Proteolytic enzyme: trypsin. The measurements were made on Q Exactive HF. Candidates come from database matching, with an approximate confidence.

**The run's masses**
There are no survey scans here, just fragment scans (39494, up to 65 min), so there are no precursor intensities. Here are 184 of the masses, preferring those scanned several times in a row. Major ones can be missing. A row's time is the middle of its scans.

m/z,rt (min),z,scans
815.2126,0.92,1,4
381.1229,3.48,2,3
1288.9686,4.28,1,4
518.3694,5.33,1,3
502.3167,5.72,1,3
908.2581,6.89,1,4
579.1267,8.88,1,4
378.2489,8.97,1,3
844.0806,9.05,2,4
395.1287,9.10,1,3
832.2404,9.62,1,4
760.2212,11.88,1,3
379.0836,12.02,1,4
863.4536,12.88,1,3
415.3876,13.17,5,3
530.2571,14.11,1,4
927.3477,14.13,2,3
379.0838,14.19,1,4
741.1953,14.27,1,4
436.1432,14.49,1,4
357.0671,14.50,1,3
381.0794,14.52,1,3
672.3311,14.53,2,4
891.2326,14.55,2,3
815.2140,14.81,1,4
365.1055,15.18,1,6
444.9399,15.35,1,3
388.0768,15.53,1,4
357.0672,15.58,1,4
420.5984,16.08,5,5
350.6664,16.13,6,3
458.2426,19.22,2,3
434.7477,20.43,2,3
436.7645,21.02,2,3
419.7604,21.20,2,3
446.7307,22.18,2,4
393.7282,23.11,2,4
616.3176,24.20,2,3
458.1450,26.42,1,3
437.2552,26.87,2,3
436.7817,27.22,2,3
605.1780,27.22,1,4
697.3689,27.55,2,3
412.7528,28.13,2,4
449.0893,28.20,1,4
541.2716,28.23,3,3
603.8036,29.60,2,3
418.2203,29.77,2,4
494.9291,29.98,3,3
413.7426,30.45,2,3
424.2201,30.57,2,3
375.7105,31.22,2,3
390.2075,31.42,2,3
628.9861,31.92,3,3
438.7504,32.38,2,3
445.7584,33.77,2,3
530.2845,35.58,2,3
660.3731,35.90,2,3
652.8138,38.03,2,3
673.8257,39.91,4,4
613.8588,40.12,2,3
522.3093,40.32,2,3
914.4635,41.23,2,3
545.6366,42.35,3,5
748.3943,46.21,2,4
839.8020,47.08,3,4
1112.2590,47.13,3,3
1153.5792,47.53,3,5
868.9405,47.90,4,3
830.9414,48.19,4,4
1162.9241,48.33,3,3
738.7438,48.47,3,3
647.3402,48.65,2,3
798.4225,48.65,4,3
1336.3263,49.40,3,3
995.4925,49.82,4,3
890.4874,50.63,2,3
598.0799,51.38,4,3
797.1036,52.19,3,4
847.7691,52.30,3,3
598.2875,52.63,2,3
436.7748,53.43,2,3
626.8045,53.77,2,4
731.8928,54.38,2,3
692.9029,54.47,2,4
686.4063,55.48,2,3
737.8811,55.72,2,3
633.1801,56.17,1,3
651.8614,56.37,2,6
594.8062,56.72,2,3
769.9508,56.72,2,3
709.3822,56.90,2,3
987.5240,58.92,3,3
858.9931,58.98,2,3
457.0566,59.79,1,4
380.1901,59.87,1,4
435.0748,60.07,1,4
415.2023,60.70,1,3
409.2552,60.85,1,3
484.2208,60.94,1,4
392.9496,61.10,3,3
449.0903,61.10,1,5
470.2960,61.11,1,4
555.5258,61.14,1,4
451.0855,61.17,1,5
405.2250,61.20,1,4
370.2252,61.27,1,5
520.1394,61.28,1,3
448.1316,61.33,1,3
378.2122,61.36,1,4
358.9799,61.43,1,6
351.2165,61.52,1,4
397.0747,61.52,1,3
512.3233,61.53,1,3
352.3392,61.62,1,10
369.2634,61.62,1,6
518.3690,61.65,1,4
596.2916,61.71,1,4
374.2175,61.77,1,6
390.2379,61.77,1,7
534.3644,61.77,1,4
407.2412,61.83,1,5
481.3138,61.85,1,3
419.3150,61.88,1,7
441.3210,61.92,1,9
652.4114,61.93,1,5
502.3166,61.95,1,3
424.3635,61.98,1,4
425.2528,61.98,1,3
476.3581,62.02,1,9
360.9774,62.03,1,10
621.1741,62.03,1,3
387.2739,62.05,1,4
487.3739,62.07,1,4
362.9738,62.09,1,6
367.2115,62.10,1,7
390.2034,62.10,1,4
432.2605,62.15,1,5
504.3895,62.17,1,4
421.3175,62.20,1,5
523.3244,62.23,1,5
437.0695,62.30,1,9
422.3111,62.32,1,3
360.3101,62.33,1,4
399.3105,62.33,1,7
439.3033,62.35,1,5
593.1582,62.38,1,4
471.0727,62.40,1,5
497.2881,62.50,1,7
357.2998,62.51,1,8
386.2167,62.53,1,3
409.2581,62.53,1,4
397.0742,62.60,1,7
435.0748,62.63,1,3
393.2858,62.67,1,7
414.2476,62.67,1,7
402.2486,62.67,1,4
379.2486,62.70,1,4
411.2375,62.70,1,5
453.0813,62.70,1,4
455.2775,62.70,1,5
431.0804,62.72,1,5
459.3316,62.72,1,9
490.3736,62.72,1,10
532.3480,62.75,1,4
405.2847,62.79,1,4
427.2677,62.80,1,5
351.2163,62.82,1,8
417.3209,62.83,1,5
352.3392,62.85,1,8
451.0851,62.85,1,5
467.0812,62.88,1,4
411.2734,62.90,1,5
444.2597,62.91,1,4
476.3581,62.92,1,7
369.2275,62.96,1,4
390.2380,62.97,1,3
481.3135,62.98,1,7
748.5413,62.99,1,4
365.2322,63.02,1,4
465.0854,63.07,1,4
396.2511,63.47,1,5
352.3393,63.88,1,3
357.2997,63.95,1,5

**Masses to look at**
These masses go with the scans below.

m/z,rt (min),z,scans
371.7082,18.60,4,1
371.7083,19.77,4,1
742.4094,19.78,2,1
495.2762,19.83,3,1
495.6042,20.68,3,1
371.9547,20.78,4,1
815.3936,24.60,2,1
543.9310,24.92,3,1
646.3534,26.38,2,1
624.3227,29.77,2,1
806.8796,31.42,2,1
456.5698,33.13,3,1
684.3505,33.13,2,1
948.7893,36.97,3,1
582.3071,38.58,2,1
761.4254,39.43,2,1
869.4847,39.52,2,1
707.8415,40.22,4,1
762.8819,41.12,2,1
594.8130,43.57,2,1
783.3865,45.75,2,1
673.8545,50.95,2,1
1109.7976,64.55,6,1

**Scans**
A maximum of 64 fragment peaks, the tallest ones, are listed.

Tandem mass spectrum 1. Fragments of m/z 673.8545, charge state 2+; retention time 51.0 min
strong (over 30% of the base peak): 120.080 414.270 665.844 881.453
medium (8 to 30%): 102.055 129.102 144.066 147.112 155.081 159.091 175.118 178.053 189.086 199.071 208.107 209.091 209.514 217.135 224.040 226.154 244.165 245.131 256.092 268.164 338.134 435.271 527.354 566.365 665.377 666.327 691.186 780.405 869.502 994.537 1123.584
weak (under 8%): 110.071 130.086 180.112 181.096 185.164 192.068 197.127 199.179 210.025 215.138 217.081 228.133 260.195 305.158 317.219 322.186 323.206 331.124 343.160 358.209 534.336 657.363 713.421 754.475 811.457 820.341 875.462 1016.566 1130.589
Fragment matches: imm F 120.080 | y1-H2O 129.102 | y1-NH3 130.086 | y1 147.112 | a2 189.086 | b2-H2O 199.071 | b2 217.081 | b3-H2O 256.092 | y2 260.195 | IPG internal 268.164 | y3 317.219 | b4 331.124 | DNI internal 343.160 | y4 414.270 | y5 527.354 | y7 754.475 | b8 820.341 | y8 869.502 | y9 1016.566
Match: DTGGFDNIIPGLK
P(correct): 99%
Looks chimeric with: QPELTDMVIFR, 2+, precursor 674.85. Ions: y1 175.118 | y2 322.186 | y3 435.271 | y4 534.336 | y5 665.377 | y6 780.405 | y7 881.453 | y8 994.537

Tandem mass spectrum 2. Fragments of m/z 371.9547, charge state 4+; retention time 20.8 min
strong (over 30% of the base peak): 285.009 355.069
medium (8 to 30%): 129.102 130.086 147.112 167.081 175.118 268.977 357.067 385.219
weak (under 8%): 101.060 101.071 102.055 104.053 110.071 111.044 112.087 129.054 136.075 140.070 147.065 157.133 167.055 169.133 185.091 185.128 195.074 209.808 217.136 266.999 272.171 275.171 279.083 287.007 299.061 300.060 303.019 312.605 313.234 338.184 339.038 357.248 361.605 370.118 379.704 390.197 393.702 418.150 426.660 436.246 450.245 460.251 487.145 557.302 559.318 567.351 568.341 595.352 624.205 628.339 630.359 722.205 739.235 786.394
Fragment matches: imm Q 101.071 | imm H 110.071 | y1-H2O 129.102 | y1-NH3 130.086 | y1 147.112 | y3 275.171 | y4 390.197 | b7²⁺ 393.702 | b8²⁺ 450.245 | b7 786.394
Match: LGVNHHQIPVN(+0.98)GAK
P(correct): 80%

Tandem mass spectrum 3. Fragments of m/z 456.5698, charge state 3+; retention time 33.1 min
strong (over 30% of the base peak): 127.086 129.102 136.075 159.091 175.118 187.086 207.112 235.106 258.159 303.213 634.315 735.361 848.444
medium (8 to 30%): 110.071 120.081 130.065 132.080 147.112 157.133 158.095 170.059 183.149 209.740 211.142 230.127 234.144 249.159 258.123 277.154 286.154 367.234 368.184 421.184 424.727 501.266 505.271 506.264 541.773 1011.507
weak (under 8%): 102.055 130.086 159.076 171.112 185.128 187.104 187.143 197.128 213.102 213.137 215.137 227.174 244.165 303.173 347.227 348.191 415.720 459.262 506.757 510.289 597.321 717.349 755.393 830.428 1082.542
Fragment matches: imm E 102.055 | imm Y 136.075 | imm W 159.091 | y1 175.118 | LT-CO internal 187.143 | LT-H2O internal 197.128 | AY-CO internal 207.112 | LT internal 215.137 | WA-CO internal 230.127 | AY internal 235.106 | YL-CO internal 249.159 | WA internal 258.123 | a2 258.159 | YL internal 277.154 | b2 286.154 | y2 303.213 | AYL internal 348.191 | y6²⁺ 368.184 | y7-H2O²⁺ 415.720 | WAY internal 421.184 | y7²⁺ 424.727 | y4 505.271 | y9²⁺ 541.773 | y5 634.315 | y6-H2O 717.349 | y6 735.361 | y7-H2O 830.428 | y7 848.444 | y8 1011.507 | y9 1082.542
Match: VWAYLTESDKR
P(correct): 98%

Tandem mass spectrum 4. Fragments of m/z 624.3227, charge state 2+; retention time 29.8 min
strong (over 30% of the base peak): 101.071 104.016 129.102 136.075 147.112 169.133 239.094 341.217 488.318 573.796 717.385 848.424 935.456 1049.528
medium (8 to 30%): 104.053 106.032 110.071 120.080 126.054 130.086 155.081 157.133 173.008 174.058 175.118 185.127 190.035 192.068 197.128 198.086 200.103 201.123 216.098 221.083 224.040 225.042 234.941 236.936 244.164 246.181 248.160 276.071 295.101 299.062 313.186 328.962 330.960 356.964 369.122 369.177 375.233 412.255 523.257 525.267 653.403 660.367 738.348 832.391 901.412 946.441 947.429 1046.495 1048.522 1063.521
Fragment matches: imm Q 101.071 | imm M 104.053 | a2 157.133 | y1 175.118 | b2 185.127 | b3 313.186 | y3 375.233 | y4 488.318 | y10-H2O²⁺ 523.257 | y6 660.367 | y7 717.385 | y8 848.424 | y9 935.456 | y10-NH3 1046.495 | y10 1063.521
Match: LAQSMGGDITVR
P(correct): 99%

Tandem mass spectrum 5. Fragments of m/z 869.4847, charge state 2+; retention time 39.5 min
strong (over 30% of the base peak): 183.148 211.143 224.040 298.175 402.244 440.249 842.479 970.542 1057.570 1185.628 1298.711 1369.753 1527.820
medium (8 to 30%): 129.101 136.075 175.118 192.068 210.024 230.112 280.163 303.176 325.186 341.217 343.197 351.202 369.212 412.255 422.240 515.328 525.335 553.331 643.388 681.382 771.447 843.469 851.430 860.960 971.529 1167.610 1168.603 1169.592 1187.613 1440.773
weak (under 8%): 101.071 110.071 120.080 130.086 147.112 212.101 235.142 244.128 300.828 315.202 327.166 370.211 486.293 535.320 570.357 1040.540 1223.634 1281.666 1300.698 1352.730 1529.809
Fragment matches: imm Q 101.071 | y1 175.118 | a2 183.148 | b2 211.143 | QT-H2O internal 212.101 | QT internal 230.112 | b3-H2O 280.163 | b3 298.175 | y2 303.176 | LQT-H2O internal 325.186 | a4 341.217 | LQT internal 343.197 | b4-H2O 351.202 | b4 369.212 | y3 402.244 | a5 412.255 | b5-H2O 422.240 | b5 440.249 | y4 515.328 | a6 525.335 | b6-H2O 535.320 | b6 553.331 | parent-NH3²⁺ 860.960 | y9-NH3 1040.540 | y9 1057.570 | y10-H2O 1167.610 | y10-NH3 1168.603 | y10 1185.628 | b12 1223.634 | y11 1298.711 | y12-NH3 1352.730 | y12 1369.753 | y13 1440.773 | y14 1527.820
Match: PLSAALQTQAQNIVQR
P(correct): 98%

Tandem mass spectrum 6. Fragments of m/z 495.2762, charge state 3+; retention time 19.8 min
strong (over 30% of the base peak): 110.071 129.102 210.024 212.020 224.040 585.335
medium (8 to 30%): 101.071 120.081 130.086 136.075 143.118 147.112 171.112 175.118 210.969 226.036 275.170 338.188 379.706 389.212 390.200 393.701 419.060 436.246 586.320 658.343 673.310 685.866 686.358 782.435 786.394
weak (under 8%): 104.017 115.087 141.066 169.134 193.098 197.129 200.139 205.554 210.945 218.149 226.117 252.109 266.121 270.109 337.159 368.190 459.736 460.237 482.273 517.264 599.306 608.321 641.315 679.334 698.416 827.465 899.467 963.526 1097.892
Fragment matches: imm Q 101.071 | imm H 110.071 | y1-H2O 129.102 | y1-NH3 130.086 | a2 143.118 | y1 147.112 | b2 171.112 | y2-H2O 200.139 | y2 218.149 | y3 275.170 | PVNG internal 368.190 | y4 389.212 | b7²⁺ 393.701 | y9²⁺ 482.273 | y6 585.335 | y11-NH3²⁺ 599.306 | b6-NH3 641.315 | b6 658.343 | y13²⁺ 685.866 | y7 698.416 | b7 786.394 | y9 963.526
Match: LGVNHHQIPVNGAK
P(correct): 99%

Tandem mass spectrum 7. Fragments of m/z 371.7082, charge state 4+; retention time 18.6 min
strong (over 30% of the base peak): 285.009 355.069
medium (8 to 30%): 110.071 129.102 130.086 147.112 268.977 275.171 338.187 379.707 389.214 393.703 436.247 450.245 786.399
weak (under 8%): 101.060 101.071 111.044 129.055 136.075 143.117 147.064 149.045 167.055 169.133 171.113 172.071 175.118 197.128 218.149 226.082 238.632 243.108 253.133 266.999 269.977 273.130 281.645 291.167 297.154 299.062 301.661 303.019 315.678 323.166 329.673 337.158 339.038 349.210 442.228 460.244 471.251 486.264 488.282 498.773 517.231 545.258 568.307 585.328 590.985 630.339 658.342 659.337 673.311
Same neutral mass as scan 6, at another charge. The peaks in common include scan 6's b6, b7, b7²⁺, y1, y2, y3, y4 and y6.
Fragment matches: imm Q 101.071 | imm H 110.071 | y1-H2O 129.102 | y1-NH3 130.086 | a2 143.117 | y1 147.112 | b2 171.113 | y2 218.149 | NGA internal 243.108 | y3 275.171 | b6²⁺ 329.673 | y4 389.214 | b7²⁺ 393.703 | b8²⁺ 450.245 | y5-NH3 471.251 | y5 488.282 | b9²⁺ 498.773 | y6-NH3 568.307 | y6 585.328 | b6 658.342 | b7 786.399
Match: LGVNHHQIPVNGAK
P(correct): 99%

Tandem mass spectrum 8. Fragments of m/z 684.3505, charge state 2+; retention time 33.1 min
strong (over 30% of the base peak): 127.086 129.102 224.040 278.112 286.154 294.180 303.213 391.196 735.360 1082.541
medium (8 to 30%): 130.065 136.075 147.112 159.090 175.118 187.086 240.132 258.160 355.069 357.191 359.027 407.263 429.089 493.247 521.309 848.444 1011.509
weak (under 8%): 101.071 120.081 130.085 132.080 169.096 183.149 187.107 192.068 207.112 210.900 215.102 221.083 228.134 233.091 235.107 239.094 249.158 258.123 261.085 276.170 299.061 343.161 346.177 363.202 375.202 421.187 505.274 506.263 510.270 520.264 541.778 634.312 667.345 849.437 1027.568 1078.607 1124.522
Same neutral mass as scan 3, at another charge and at about the same time. The peaks in common include scan 3's y2, y4, y5, y6, y7, y8, y9 and y9²⁺.
Fragment matches: imm Y 136.075 | imm W 159.090 | y1 175.118 | a2 258.160 | b2 286.154 | y2 303.213 | b3 357.191 | WAY internal 421.187 | y4 505.274 | y8²⁺ 506.263 | y9²⁺ 541.778 | y5 634.312 | y6 735.360 | y7 848.444 | y8 1011.509 | y9 1082.541
Match: VWAYLTESDKR
P(correct): 99%

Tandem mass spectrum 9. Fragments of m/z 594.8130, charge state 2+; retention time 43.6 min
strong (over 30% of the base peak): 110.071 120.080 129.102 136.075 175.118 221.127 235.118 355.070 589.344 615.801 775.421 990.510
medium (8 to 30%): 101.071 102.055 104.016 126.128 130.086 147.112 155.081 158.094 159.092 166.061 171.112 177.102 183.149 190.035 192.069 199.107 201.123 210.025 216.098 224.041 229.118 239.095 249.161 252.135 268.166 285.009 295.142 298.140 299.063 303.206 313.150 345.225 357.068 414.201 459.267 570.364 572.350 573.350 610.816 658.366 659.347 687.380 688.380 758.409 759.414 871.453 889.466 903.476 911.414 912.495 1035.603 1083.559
Fragment matches: imm Q 101.071 | imm F 120.080 | y1-NH3 158.094 | imm W 159.092 | a2 171.112 | y1 175.118 | b2 199.107 | PAV internal 268.166 | PSQ internal 313.150 | y5 589.344 | y6 775.421 | y7 903.476 | y8 990.510
Match: TPSQWPAVFR
P(correct): 99%

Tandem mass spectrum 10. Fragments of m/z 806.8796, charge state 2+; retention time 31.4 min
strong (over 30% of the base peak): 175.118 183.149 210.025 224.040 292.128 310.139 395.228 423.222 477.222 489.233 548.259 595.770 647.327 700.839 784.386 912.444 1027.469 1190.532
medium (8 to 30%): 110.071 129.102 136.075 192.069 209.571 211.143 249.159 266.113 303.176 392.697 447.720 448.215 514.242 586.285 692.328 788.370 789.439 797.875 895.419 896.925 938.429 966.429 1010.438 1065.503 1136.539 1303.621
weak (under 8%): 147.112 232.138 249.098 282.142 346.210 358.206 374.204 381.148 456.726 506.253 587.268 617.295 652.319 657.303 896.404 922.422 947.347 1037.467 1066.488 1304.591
Fragment matches: imm H 110.071 | imm Y 136.075 | y1 175.118 | PL-CO internal 183.149 | PL internal 211.143 | a3 282.142 | b3-H2O 292.128 | y3 303.176 | b3 310.139 | PLY internal 374.204 | DQH internal 381.148 | y7²⁺ 392.697 | a4 395.228 | b4 423.222 | y8-NH3²⁺ 448.215 | y8²⁺ 456.726 | y4 477.222 | PLYD internal 489.233 | y9²⁺ 514.242 | y5 548.259 | b5 586.285 | y10²⁺ 595.770 | PLYDQ internal 617.295 | y6 647.327 | y12-NH3²⁺ 692.328 | y12²⁺ 700.839 | y7 784.386 | parent-H2O²⁺ 797.875 | y8-NH3 895.419 | y8 912.444 | a8 938.429 | b8 966.429 | y9-NH3 1010.438 | y9 1027.469 | b9 1065.503 | b10 1136.539 | y10 1190.532 | y11 1303.621
Match: [-17.0265]-QTPLYDQHVAC[+71.0371]GAR
P(correct): 90%

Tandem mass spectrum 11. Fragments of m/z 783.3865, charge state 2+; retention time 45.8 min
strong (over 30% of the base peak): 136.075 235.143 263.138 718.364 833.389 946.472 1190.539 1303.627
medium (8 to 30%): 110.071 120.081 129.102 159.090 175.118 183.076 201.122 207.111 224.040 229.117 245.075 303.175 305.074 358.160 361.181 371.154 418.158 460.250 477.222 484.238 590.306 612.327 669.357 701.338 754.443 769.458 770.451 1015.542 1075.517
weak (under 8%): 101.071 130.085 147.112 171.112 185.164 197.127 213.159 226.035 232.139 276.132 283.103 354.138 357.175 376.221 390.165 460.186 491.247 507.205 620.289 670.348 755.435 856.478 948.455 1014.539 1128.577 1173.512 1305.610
Fragment matches: imm Q 101.071 | imm Y 136.075 | y1 175.118 | VI-CO internal 185.164 | ID-CO internal 201.122 | VI internal 213.159 | ID internal 229.117 | a2 235.143 | DE internal 245.075 | b2 263.138 | y2 303.175 | LDQ internal 357.175 | IDE internal 358.160 | b3 376.221 | y3 477.222 | b4 491.247 | y4 590.306 | b5 620.289 | y5-NH3 701.338 | y5 718.364 | y6 833.389 | y7 946.472 | y8 1075.517 | y9-NH3 1173.512 | y9 1190.539 | y10 1303.627
Match: YVIDELDQLC[+71.0371]QR
P(correct): 90%

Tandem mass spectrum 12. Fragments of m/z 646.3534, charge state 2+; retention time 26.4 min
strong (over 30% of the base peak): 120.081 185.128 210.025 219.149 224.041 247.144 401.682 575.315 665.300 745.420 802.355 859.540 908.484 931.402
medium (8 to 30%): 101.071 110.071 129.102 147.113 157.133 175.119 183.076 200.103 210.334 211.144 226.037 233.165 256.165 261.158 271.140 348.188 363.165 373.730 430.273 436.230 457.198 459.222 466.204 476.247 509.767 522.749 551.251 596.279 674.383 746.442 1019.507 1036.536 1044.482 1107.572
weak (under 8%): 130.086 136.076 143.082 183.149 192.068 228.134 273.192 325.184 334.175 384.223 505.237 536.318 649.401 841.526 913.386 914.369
Fragment matches: imm Q 101.071 | y1-H2O 129.102 | y1-NH3 130.086 | imm Y 136.076 | y1 147.113 | a2 157.133 | b2 185.128 | b3 256.165 | y3 261.158 | AAQ internal 271.140 | YAV internal 334.175 | y4 348.188 | AQY internal 363.165 | b4 384.223 | y5-NH3 459.222 | y5 476.247 | y10-H2O²⁺ 509.767 | y6 575.315 | y7 674.383 | y8 745.420 | y9 908.484 | y10-NH3 1019.507 | y10 1036.536 | y11 1107.572
Match: IAAQYAVVQSGGK
P(correct): 99%

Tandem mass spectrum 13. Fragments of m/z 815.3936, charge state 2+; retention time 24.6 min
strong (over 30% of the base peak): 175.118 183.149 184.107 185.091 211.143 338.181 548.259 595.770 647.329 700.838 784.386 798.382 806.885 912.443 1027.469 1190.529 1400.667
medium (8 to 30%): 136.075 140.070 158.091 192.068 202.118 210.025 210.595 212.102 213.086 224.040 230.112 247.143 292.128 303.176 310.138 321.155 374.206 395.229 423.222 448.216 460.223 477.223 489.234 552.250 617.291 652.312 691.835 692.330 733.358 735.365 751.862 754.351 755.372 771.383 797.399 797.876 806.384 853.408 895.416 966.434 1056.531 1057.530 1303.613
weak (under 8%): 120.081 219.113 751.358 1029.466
Against scan 10, this peptide measures about 17.03 Da heavier. Recurring here: that scan's y6, y7, y8, y9, y10, y10²⁺, y11 and y12²⁺.
Fragment matches: imm Y 136.075 | y1-NH3 158.091 | y1 175.118 | PL-CO internal 183.149 | a2 202.118 | PL internal 211.143 | b2-H2O 212.102 | b2-NH3 213.086 | b2 230.112 | y3 303.176 | b3-NH3 310.138 | PLY internal 374.206 | b4-NH3 423.222 | y8-NH3²⁺ 448.216 | y4 477.223 | PLYD internal 489.234 | y5 548.259 | y10²⁺ 595.770 | PLYDQ internal 617.291 | y6 647.329 | y11²⁺ 652.312 | y12-H2O²⁺ 691.835 | y12-NH3²⁺ 692.330 | y12²⁺ 700.838 | y13²⁺ 751.358 | y13²⁺ isotope 751.862 | PLYDQH internal 754.351 | y7 784.386 | parent-H2O²⁺ 806.384 | parent-NH3²⁺ 806.885 | y8-NH3 895.416 | y8 912.443 | b8-NH3 966.434 | y9 1027.469 | y10 1190.529 | y11 1303.613 | y12 1400.667
Match: QTPLYDQHVAC[+71.0371]GAR
P(correct): 90%

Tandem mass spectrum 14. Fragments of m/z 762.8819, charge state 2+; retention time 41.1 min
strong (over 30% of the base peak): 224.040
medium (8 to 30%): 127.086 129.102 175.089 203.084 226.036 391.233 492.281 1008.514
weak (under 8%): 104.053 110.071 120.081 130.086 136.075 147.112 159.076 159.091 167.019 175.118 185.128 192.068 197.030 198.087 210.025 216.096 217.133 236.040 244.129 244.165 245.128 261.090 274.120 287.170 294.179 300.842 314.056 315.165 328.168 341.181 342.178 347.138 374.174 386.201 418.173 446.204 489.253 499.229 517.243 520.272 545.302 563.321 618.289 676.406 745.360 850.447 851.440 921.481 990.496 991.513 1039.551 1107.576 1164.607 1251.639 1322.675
Fragment matches: imm M 104.053 | imm F 120.081 | y1-H2O 129.102 | y1-NH3 130.086 | y1 147.112 | AS internal 159.076 | a2 175.089 | LA internal 185.128 | ASG-H2O internal 198.087 | b2 203.084 | ASG internal 216.096 | PF-CO internal 217.133 | SGV internal 244.129 | PF internal 245.128 | b3 274.120 | y2 294.179 | ASGV internal 315.165 | MASG internal 347.138 | y3 391.233 | b5 418.173 | SAC[+71.0371]L internal 446.204 | y4 492.281 | b6-H2O 499.229 | b6 517.243 | y5-H2O 545.302 | y5 563.321 | y6 676.406 | y7 850.447 | y8 921.481 | y9-H2O 990.496 | y9 1008.514 | y10 1107.576 | y11 1164.607 | y12 1251.639 | y13 1322.675
Match: AMASGVSAC[+71.0371]LATPFK
P(correct): 90%

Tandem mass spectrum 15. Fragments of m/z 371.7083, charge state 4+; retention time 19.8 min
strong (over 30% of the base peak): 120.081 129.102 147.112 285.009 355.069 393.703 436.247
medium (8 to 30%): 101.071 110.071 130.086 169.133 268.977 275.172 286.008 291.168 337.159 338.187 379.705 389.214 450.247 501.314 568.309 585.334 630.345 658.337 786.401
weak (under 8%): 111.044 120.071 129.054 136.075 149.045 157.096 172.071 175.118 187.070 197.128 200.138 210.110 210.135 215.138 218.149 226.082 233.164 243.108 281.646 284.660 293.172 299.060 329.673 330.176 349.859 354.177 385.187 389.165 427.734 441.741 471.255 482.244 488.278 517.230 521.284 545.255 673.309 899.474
The same precursor as scan 7. Recurring here: that scan's b7²⁺, b8²⁺, y1, y2, y3, y4, y5 and y6.
Fragment matches: imm Q 101.071 | imm H 110.071 | y1-H2O 129.102 | y1-NH3 130.086 | y1 147.112 | y2-H2O 200.138 | y2 218.149 | NGA internal 243.108 | y3 275.172 | y6-NH3²⁺ 284.660 | y6²⁺ 293.172 | b6²⁺ 329.673 | b7-NH3²⁺ 385.187 | NHH internal 389.165 | y4 389.214 | b7²⁺ 393.703 | b8-NH3²⁺ 441.741 | b8²⁺ 450.247 | y5-NH3 471.255 | y5 488.278 | b5 521.284 | y6-NH3 568.309 | y6 585.334 | a6 630.345 | b6 658.337 | b7 786.401 | b8 899.474
Match: LGVNHHQIPVNGAK
P(correct): 99%

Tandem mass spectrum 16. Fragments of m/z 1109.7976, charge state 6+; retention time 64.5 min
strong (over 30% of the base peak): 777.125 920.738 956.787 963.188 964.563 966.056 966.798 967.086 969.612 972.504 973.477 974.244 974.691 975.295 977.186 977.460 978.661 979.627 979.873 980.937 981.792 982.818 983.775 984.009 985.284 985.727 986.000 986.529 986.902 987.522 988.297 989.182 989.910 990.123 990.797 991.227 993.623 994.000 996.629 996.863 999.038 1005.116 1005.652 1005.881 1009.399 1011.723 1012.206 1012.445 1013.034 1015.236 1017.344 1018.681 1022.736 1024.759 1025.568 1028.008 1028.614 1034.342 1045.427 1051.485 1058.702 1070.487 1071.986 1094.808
Fragment matches: none made
Match: unassigned

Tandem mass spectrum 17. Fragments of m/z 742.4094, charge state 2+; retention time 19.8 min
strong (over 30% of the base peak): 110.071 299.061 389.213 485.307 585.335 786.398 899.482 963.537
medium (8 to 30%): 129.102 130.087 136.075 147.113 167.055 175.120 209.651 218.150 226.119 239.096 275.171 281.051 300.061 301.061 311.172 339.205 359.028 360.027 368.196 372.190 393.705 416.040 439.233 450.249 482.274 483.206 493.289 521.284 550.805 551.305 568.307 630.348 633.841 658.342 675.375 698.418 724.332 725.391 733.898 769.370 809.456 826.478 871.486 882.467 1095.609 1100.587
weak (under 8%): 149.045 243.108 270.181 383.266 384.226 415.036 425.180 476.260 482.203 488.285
Same neutral mass as scan 15, in a different charge state and at about the same time. Recurring here: scan 15's b8, b8²⁺, y1, y2, y3, y4, y5 and y6.
Fragment matches: imm H 110.071 | y1-H2O 129.102 | y1-NH3 130.087 | y1 147.113 | y2 218.150 | NGA internal 243.108 | b3 270.181 | y3 275.171 | PVN internal 311.172 | QIP internal 339.205 | PVNG internal 368.196 | y4-NH3 372.190 | b4 384.226 | y4 389.213 | b7²⁺ 393.705 | PVNGA internal 439.233 | b8²⁺ 450.249 | HQIP internal 476.260 | y9²⁺ 482.274 | y5 488.285 | a5 493.289 | b5 521.284 | y10²⁺ 550.805 | y10²⁺ isotope 551.305 | y6-NH3 568.307 | y6 585.335 | a6 630.348 | b12²⁺ 633.841 | b6 658.342 | y7 698.418 | parent-NH3²⁺ 733.898 | b7-NH3 769.370 | b7 786.398 | y8-NH3 809.456 | y8 826.478 | a8 871.486 | b8-NH3 882.467 | b8 899.482 | y9 963.537 | b10 1095.609 | y10 1100.587
Match: LGVNHHQIPVNGAK
P(correct): 99%

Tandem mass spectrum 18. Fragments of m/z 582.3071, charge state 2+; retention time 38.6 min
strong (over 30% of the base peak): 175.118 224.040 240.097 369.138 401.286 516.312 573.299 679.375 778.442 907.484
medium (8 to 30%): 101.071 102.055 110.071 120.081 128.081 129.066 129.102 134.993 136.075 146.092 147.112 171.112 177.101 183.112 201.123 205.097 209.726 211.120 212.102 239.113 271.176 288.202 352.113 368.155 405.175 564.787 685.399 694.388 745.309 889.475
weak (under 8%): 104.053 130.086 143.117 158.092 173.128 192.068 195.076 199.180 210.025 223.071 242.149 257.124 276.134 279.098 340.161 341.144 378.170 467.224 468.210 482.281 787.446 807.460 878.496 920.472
Fragment matches: a1 101.071 | imm E 102.055 | imm Y 136.075 | y1-NH3 158.092 | y1 175.118 | b2-H2O 239.113 | b2-NH3 240.097 | b2 257.124 | y2-NH3 271.176 | YD internal 279.098 | y2 288.202 | b3-H2O 368.155 | b3-NH3 369.138 | y3 401.286 | b4-H2O 467.224 | b4-NH3 468.210 | y4 516.312 | parent-H2O²⁺ 573.299 | y5 679.375 | b6-H2O 745.309 | y6 778.442 | y7-H2O 889.475 | y7 907.484
Match: QQEVYDLIR
P(correct): 99%

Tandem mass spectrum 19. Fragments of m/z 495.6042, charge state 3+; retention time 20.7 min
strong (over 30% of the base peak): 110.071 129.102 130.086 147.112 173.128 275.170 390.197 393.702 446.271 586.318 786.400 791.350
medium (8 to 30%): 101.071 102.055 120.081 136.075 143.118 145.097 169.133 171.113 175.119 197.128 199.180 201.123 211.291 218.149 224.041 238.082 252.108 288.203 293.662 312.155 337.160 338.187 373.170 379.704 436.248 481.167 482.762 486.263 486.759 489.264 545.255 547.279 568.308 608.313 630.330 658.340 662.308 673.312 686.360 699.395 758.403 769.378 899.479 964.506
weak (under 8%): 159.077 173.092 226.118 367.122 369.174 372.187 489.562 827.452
Relative to scan 6, the neutral mass is about 0.98 Da heavier. The peaks in common include that scan's b2, b6, b7, b7²⁺, y1, y2 and y3. Shifted by that mass, divided by the ion's charge: scan 6's y4 to 390.197, y6 to 586.318, y7 to 699.395, y9²⁺ to 482.762, y13²⁺ to 686.360.
Fragment matches: imm Q 101.071 | imm H 110.071 | y1-H2O 129.102 | y1-NH3 130.086 | a2 143.118 | y1 147.112 | PV-CO internal 169.133 | b2 171.113 | PV internal 197.128 | y2-NH3 201.123 | y2 218.149 | NH internal 252.108 | y3 275.170 | y6²⁺ 293.662 | PVN(+0.98) internal 312.155 | PVN(+0.98)G internal 369.174 | y4-H2O 372.187 | y4-NH3 373.170 | y4 390.197 | b7²⁺ 393.702 | y9²⁺ 482.762 | y5 489.264 | y6 586.318 | y11²⁺ 608.313 | b6 658.340 | y13²⁺ 686.360 | y7 699.395 | a7 758.403 | b7-NH3 769.378 | b7 786.400 | y8 827.452 | b8 899.479
Match: LGVNHHQIPVN(+0.98)GAK
P(correct): 99%

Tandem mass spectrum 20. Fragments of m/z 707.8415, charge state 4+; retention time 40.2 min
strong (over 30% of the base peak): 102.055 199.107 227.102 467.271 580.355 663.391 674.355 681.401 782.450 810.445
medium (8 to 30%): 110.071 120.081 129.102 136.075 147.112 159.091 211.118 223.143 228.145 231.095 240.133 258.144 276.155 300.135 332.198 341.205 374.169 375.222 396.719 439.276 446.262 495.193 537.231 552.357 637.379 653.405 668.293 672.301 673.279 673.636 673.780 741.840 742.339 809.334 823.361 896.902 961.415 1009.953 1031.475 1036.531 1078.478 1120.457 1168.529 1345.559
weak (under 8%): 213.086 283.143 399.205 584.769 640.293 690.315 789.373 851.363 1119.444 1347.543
Fragment matches: imm E 102.055 | imm H 110.071 | imm F 120.081 | y1-H2O 129.102 | imm Y 136.075 | y1 147.112 | imm W 159.091 | EP-CO internal 199.107 | b2-NH3 211.118 | DP internal 213.086 | EP internal 227.102 | b2 228.145 | TE internal 231.095 | PAA internal 240.133 | y2-H2O 258.144 | y2 276.155 | PMA internal 300.135 | b7-H2O²⁺ 332.198 | b7²⁺ 341.205 | PEF internal 374.169 | y3 375.222 | b8-H2O²⁺ 396.719 | PMAV internal 399.205 | a5 439.276 | y4 446.262 | b5 467.271 | HNQD internal 495.193 | PEFY internal 537.231 | a6 552.357 | b6 580.355 | y10²⁺ 584.769 | y11-NH3²⁺ 640.293 | a7 653.405 | b7-H2O 663.391 | y16³⁺ 673.636 | y6 674.355 | b7 681.401 | y12²⁺ 741.840 | y12²⁺ isotope 742.339 | a8 782.450 | y7 789.373 | b8 810.445 | y13²⁺ 823.361 | PEFYWQ internal 851.363 | y14²⁺ 896.902 | y15²⁺ 961.415 | y16²⁺ 1009.953 | y9 1031.475 | b10 1036.531 | y10 1168.529
Match: ARPAALTEPEFYWQHNQDPMAVEK
P(correct): 99%

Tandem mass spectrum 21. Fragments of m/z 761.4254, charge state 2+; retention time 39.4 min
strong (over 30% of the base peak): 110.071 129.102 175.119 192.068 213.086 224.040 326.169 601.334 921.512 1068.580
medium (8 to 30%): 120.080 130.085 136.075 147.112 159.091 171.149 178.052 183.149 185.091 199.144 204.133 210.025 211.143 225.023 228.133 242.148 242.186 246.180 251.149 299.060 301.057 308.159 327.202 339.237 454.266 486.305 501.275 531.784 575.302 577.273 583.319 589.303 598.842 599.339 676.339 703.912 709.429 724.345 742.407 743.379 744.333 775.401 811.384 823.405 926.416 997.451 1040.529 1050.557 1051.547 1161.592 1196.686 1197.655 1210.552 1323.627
Fragment matches: imm H 110.071 | imm F 120.080 | y1-H2O 129.102 | y1-NH3 130.085 | y1 147.112 | VV-CO internal 171.149 | PL-CO internal 183.149 | a2 185.091 | VV internal 199.144 | PL internal 211.143 | b2 213.086 | LN internal 228.133 | LK internal 242.186 | y2 246.180 | b3-H2O 308.159 | b3 326.169 | PLK internal 339.237 | b4 454.266 | PLKF internal 486.305 | PDLNH internal 577.273 | b5-H2O 583.319 | b10²⁺ 589.303 | y10²⁺ 598.842 | y10²⁺ isotope 599.339 | b5 601.334 | PDLNHV internal 676.339 | y12²⁺ 703.912 | y6 709.429 | y8 921.512 | b9 1040.529 | y9-H2O 1050.557 | y9-NH3 1051.547 | y9 1068.580 | y10 1196.686
Match: DPLKFPDLNHVVK
P(correct): 99%

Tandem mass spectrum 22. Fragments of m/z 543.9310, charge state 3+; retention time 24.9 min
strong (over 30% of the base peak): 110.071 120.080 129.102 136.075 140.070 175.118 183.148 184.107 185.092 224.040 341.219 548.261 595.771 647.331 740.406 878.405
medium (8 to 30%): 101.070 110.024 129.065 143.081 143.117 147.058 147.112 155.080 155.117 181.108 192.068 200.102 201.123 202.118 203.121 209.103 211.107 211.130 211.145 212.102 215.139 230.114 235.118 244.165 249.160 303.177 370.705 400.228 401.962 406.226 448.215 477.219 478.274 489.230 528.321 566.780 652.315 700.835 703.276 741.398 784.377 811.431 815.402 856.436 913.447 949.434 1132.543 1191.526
The same neutral mass as scan 13, at another charge and at about the same time. The peaks in common include that scan's y3, y4, y5, y6, y7, y10²⁺, y11²⁺ and y12²⁺.
Fragment matches: a1 101.070 | imm H 110.071 | imm Y 136.075 | y1 175.118 | a2 202.118 | b2-H2O 212.102 | b2 230.114 | y3 303.177 | y8-NH3²⁺ 448.215 | y4 477.219 | PLYD internal 489.230 | y5 548.261 | y10²⁺ 595.771 | y6 647.331 | y11²⁺ 652.315 | y12²⁺ 700.835 | y7 784.377
Match: QTPLYDQHVAC[+71.0371]GAR
P(correct): 90%

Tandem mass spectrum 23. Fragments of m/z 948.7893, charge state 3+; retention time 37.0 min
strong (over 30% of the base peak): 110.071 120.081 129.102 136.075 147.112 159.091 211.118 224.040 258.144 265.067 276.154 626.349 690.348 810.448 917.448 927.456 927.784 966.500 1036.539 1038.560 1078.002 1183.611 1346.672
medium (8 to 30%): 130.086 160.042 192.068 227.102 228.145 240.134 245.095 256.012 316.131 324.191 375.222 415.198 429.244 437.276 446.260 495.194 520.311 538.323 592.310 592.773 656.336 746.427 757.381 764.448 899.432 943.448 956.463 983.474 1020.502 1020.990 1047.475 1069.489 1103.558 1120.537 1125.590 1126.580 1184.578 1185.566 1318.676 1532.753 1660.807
Compared with scan 20, this peptide measures about 16.01 Da heavier. Recurring here: scan 20's b2, b8, b10, y1, y2, y3 and y4. Shifted by that mass, divided by the ion's charge: that scan's y9 to 1047.475, y10²⁺ to 592.773.
Fragment matches: imm H 110.071 | imm F 120.081 | y1-H2O 129.102 | y1-NH3 130.086 | imm Y 136.075 | y1 147.112 | imm W 159.091 | b2-NH3 211.118 | EP internal 227.102 | b2 228.145 | PAA internal 240.134 | PM(+15.99) internal 245.095 | y2-H2O 258.144 | y2 276.154 | PM(+15.99)A internal 316.131 | y3 375.222 | PM(+15.99)AV internal 415.198 | y4 446.260 | HNQD internal 495.194 | b11²⁺ 592.310 | y10²⁺ 592.773 | y6-CH4SO 626.349 | y6 690.348 | b8 810.448 | b15²⁺ 899.432 | parent-CH4SO³⁺ 927.456 | parent-CH4SO³⁺ isotope 927.784 | b16²⁺ 956.463 | y9-CH4SO 983.474 | b10 1036.539 | y9 1047.475 | b18-NH3²⁺ 1069.489 | b18²⁺ 1078.002 | y10-CH4SO 1120.537 | b11 1183.611 | a12 1318.676 | b12 1346.672 | b13 1532.753 | b14 1660.807
Match: ARPAALTEPEFYWQHNQDPM(+15.99)AVEK
P(correct): 99%

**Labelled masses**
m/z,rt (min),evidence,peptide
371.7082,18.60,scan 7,LGVNHHQIPVNGAK
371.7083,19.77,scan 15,LGVNHHQIPVNGAK
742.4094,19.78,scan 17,LGVNHHQIPVNGAK
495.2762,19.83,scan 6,LGVNHHQIPVNGAK
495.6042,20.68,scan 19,LGVNHHQIPVN(+0.98)GAK
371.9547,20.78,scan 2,LGVNHHQIPVN(+0.98)GAK (uncertain)
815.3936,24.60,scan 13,QTPLYDQHVAC[+71.0371]GAR
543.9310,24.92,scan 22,QTPLYDQHVAC[+71.0371]GAR
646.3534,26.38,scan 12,IAAQYAVVQSGGK
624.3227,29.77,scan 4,LAQSMGGDITVR
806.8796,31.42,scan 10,[-17.0265]-QTPLYDQHVAC[+71.0371]GAR
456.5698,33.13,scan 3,VWAYLTESDKR
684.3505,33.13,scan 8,VWAYLTESDKR
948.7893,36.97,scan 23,ARPAALTEPEFYWQHNQDPM(+15.99)AVEK
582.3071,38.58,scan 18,QQEVYDLIR
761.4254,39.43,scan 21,DPLKFPDLNHVVK
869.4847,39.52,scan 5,PLSAALQTQAQNIVQR
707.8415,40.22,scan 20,ARPAALTEPEFYWQHNQDPMAVEK
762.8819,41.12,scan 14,AMASGVSAC[+71.0371]LATPFK
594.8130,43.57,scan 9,TPSQWPAVFR
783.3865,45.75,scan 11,YVIDELDQLC[+71.0371]QR
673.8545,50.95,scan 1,DTGGFDNIIPGLK
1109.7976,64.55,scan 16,unknown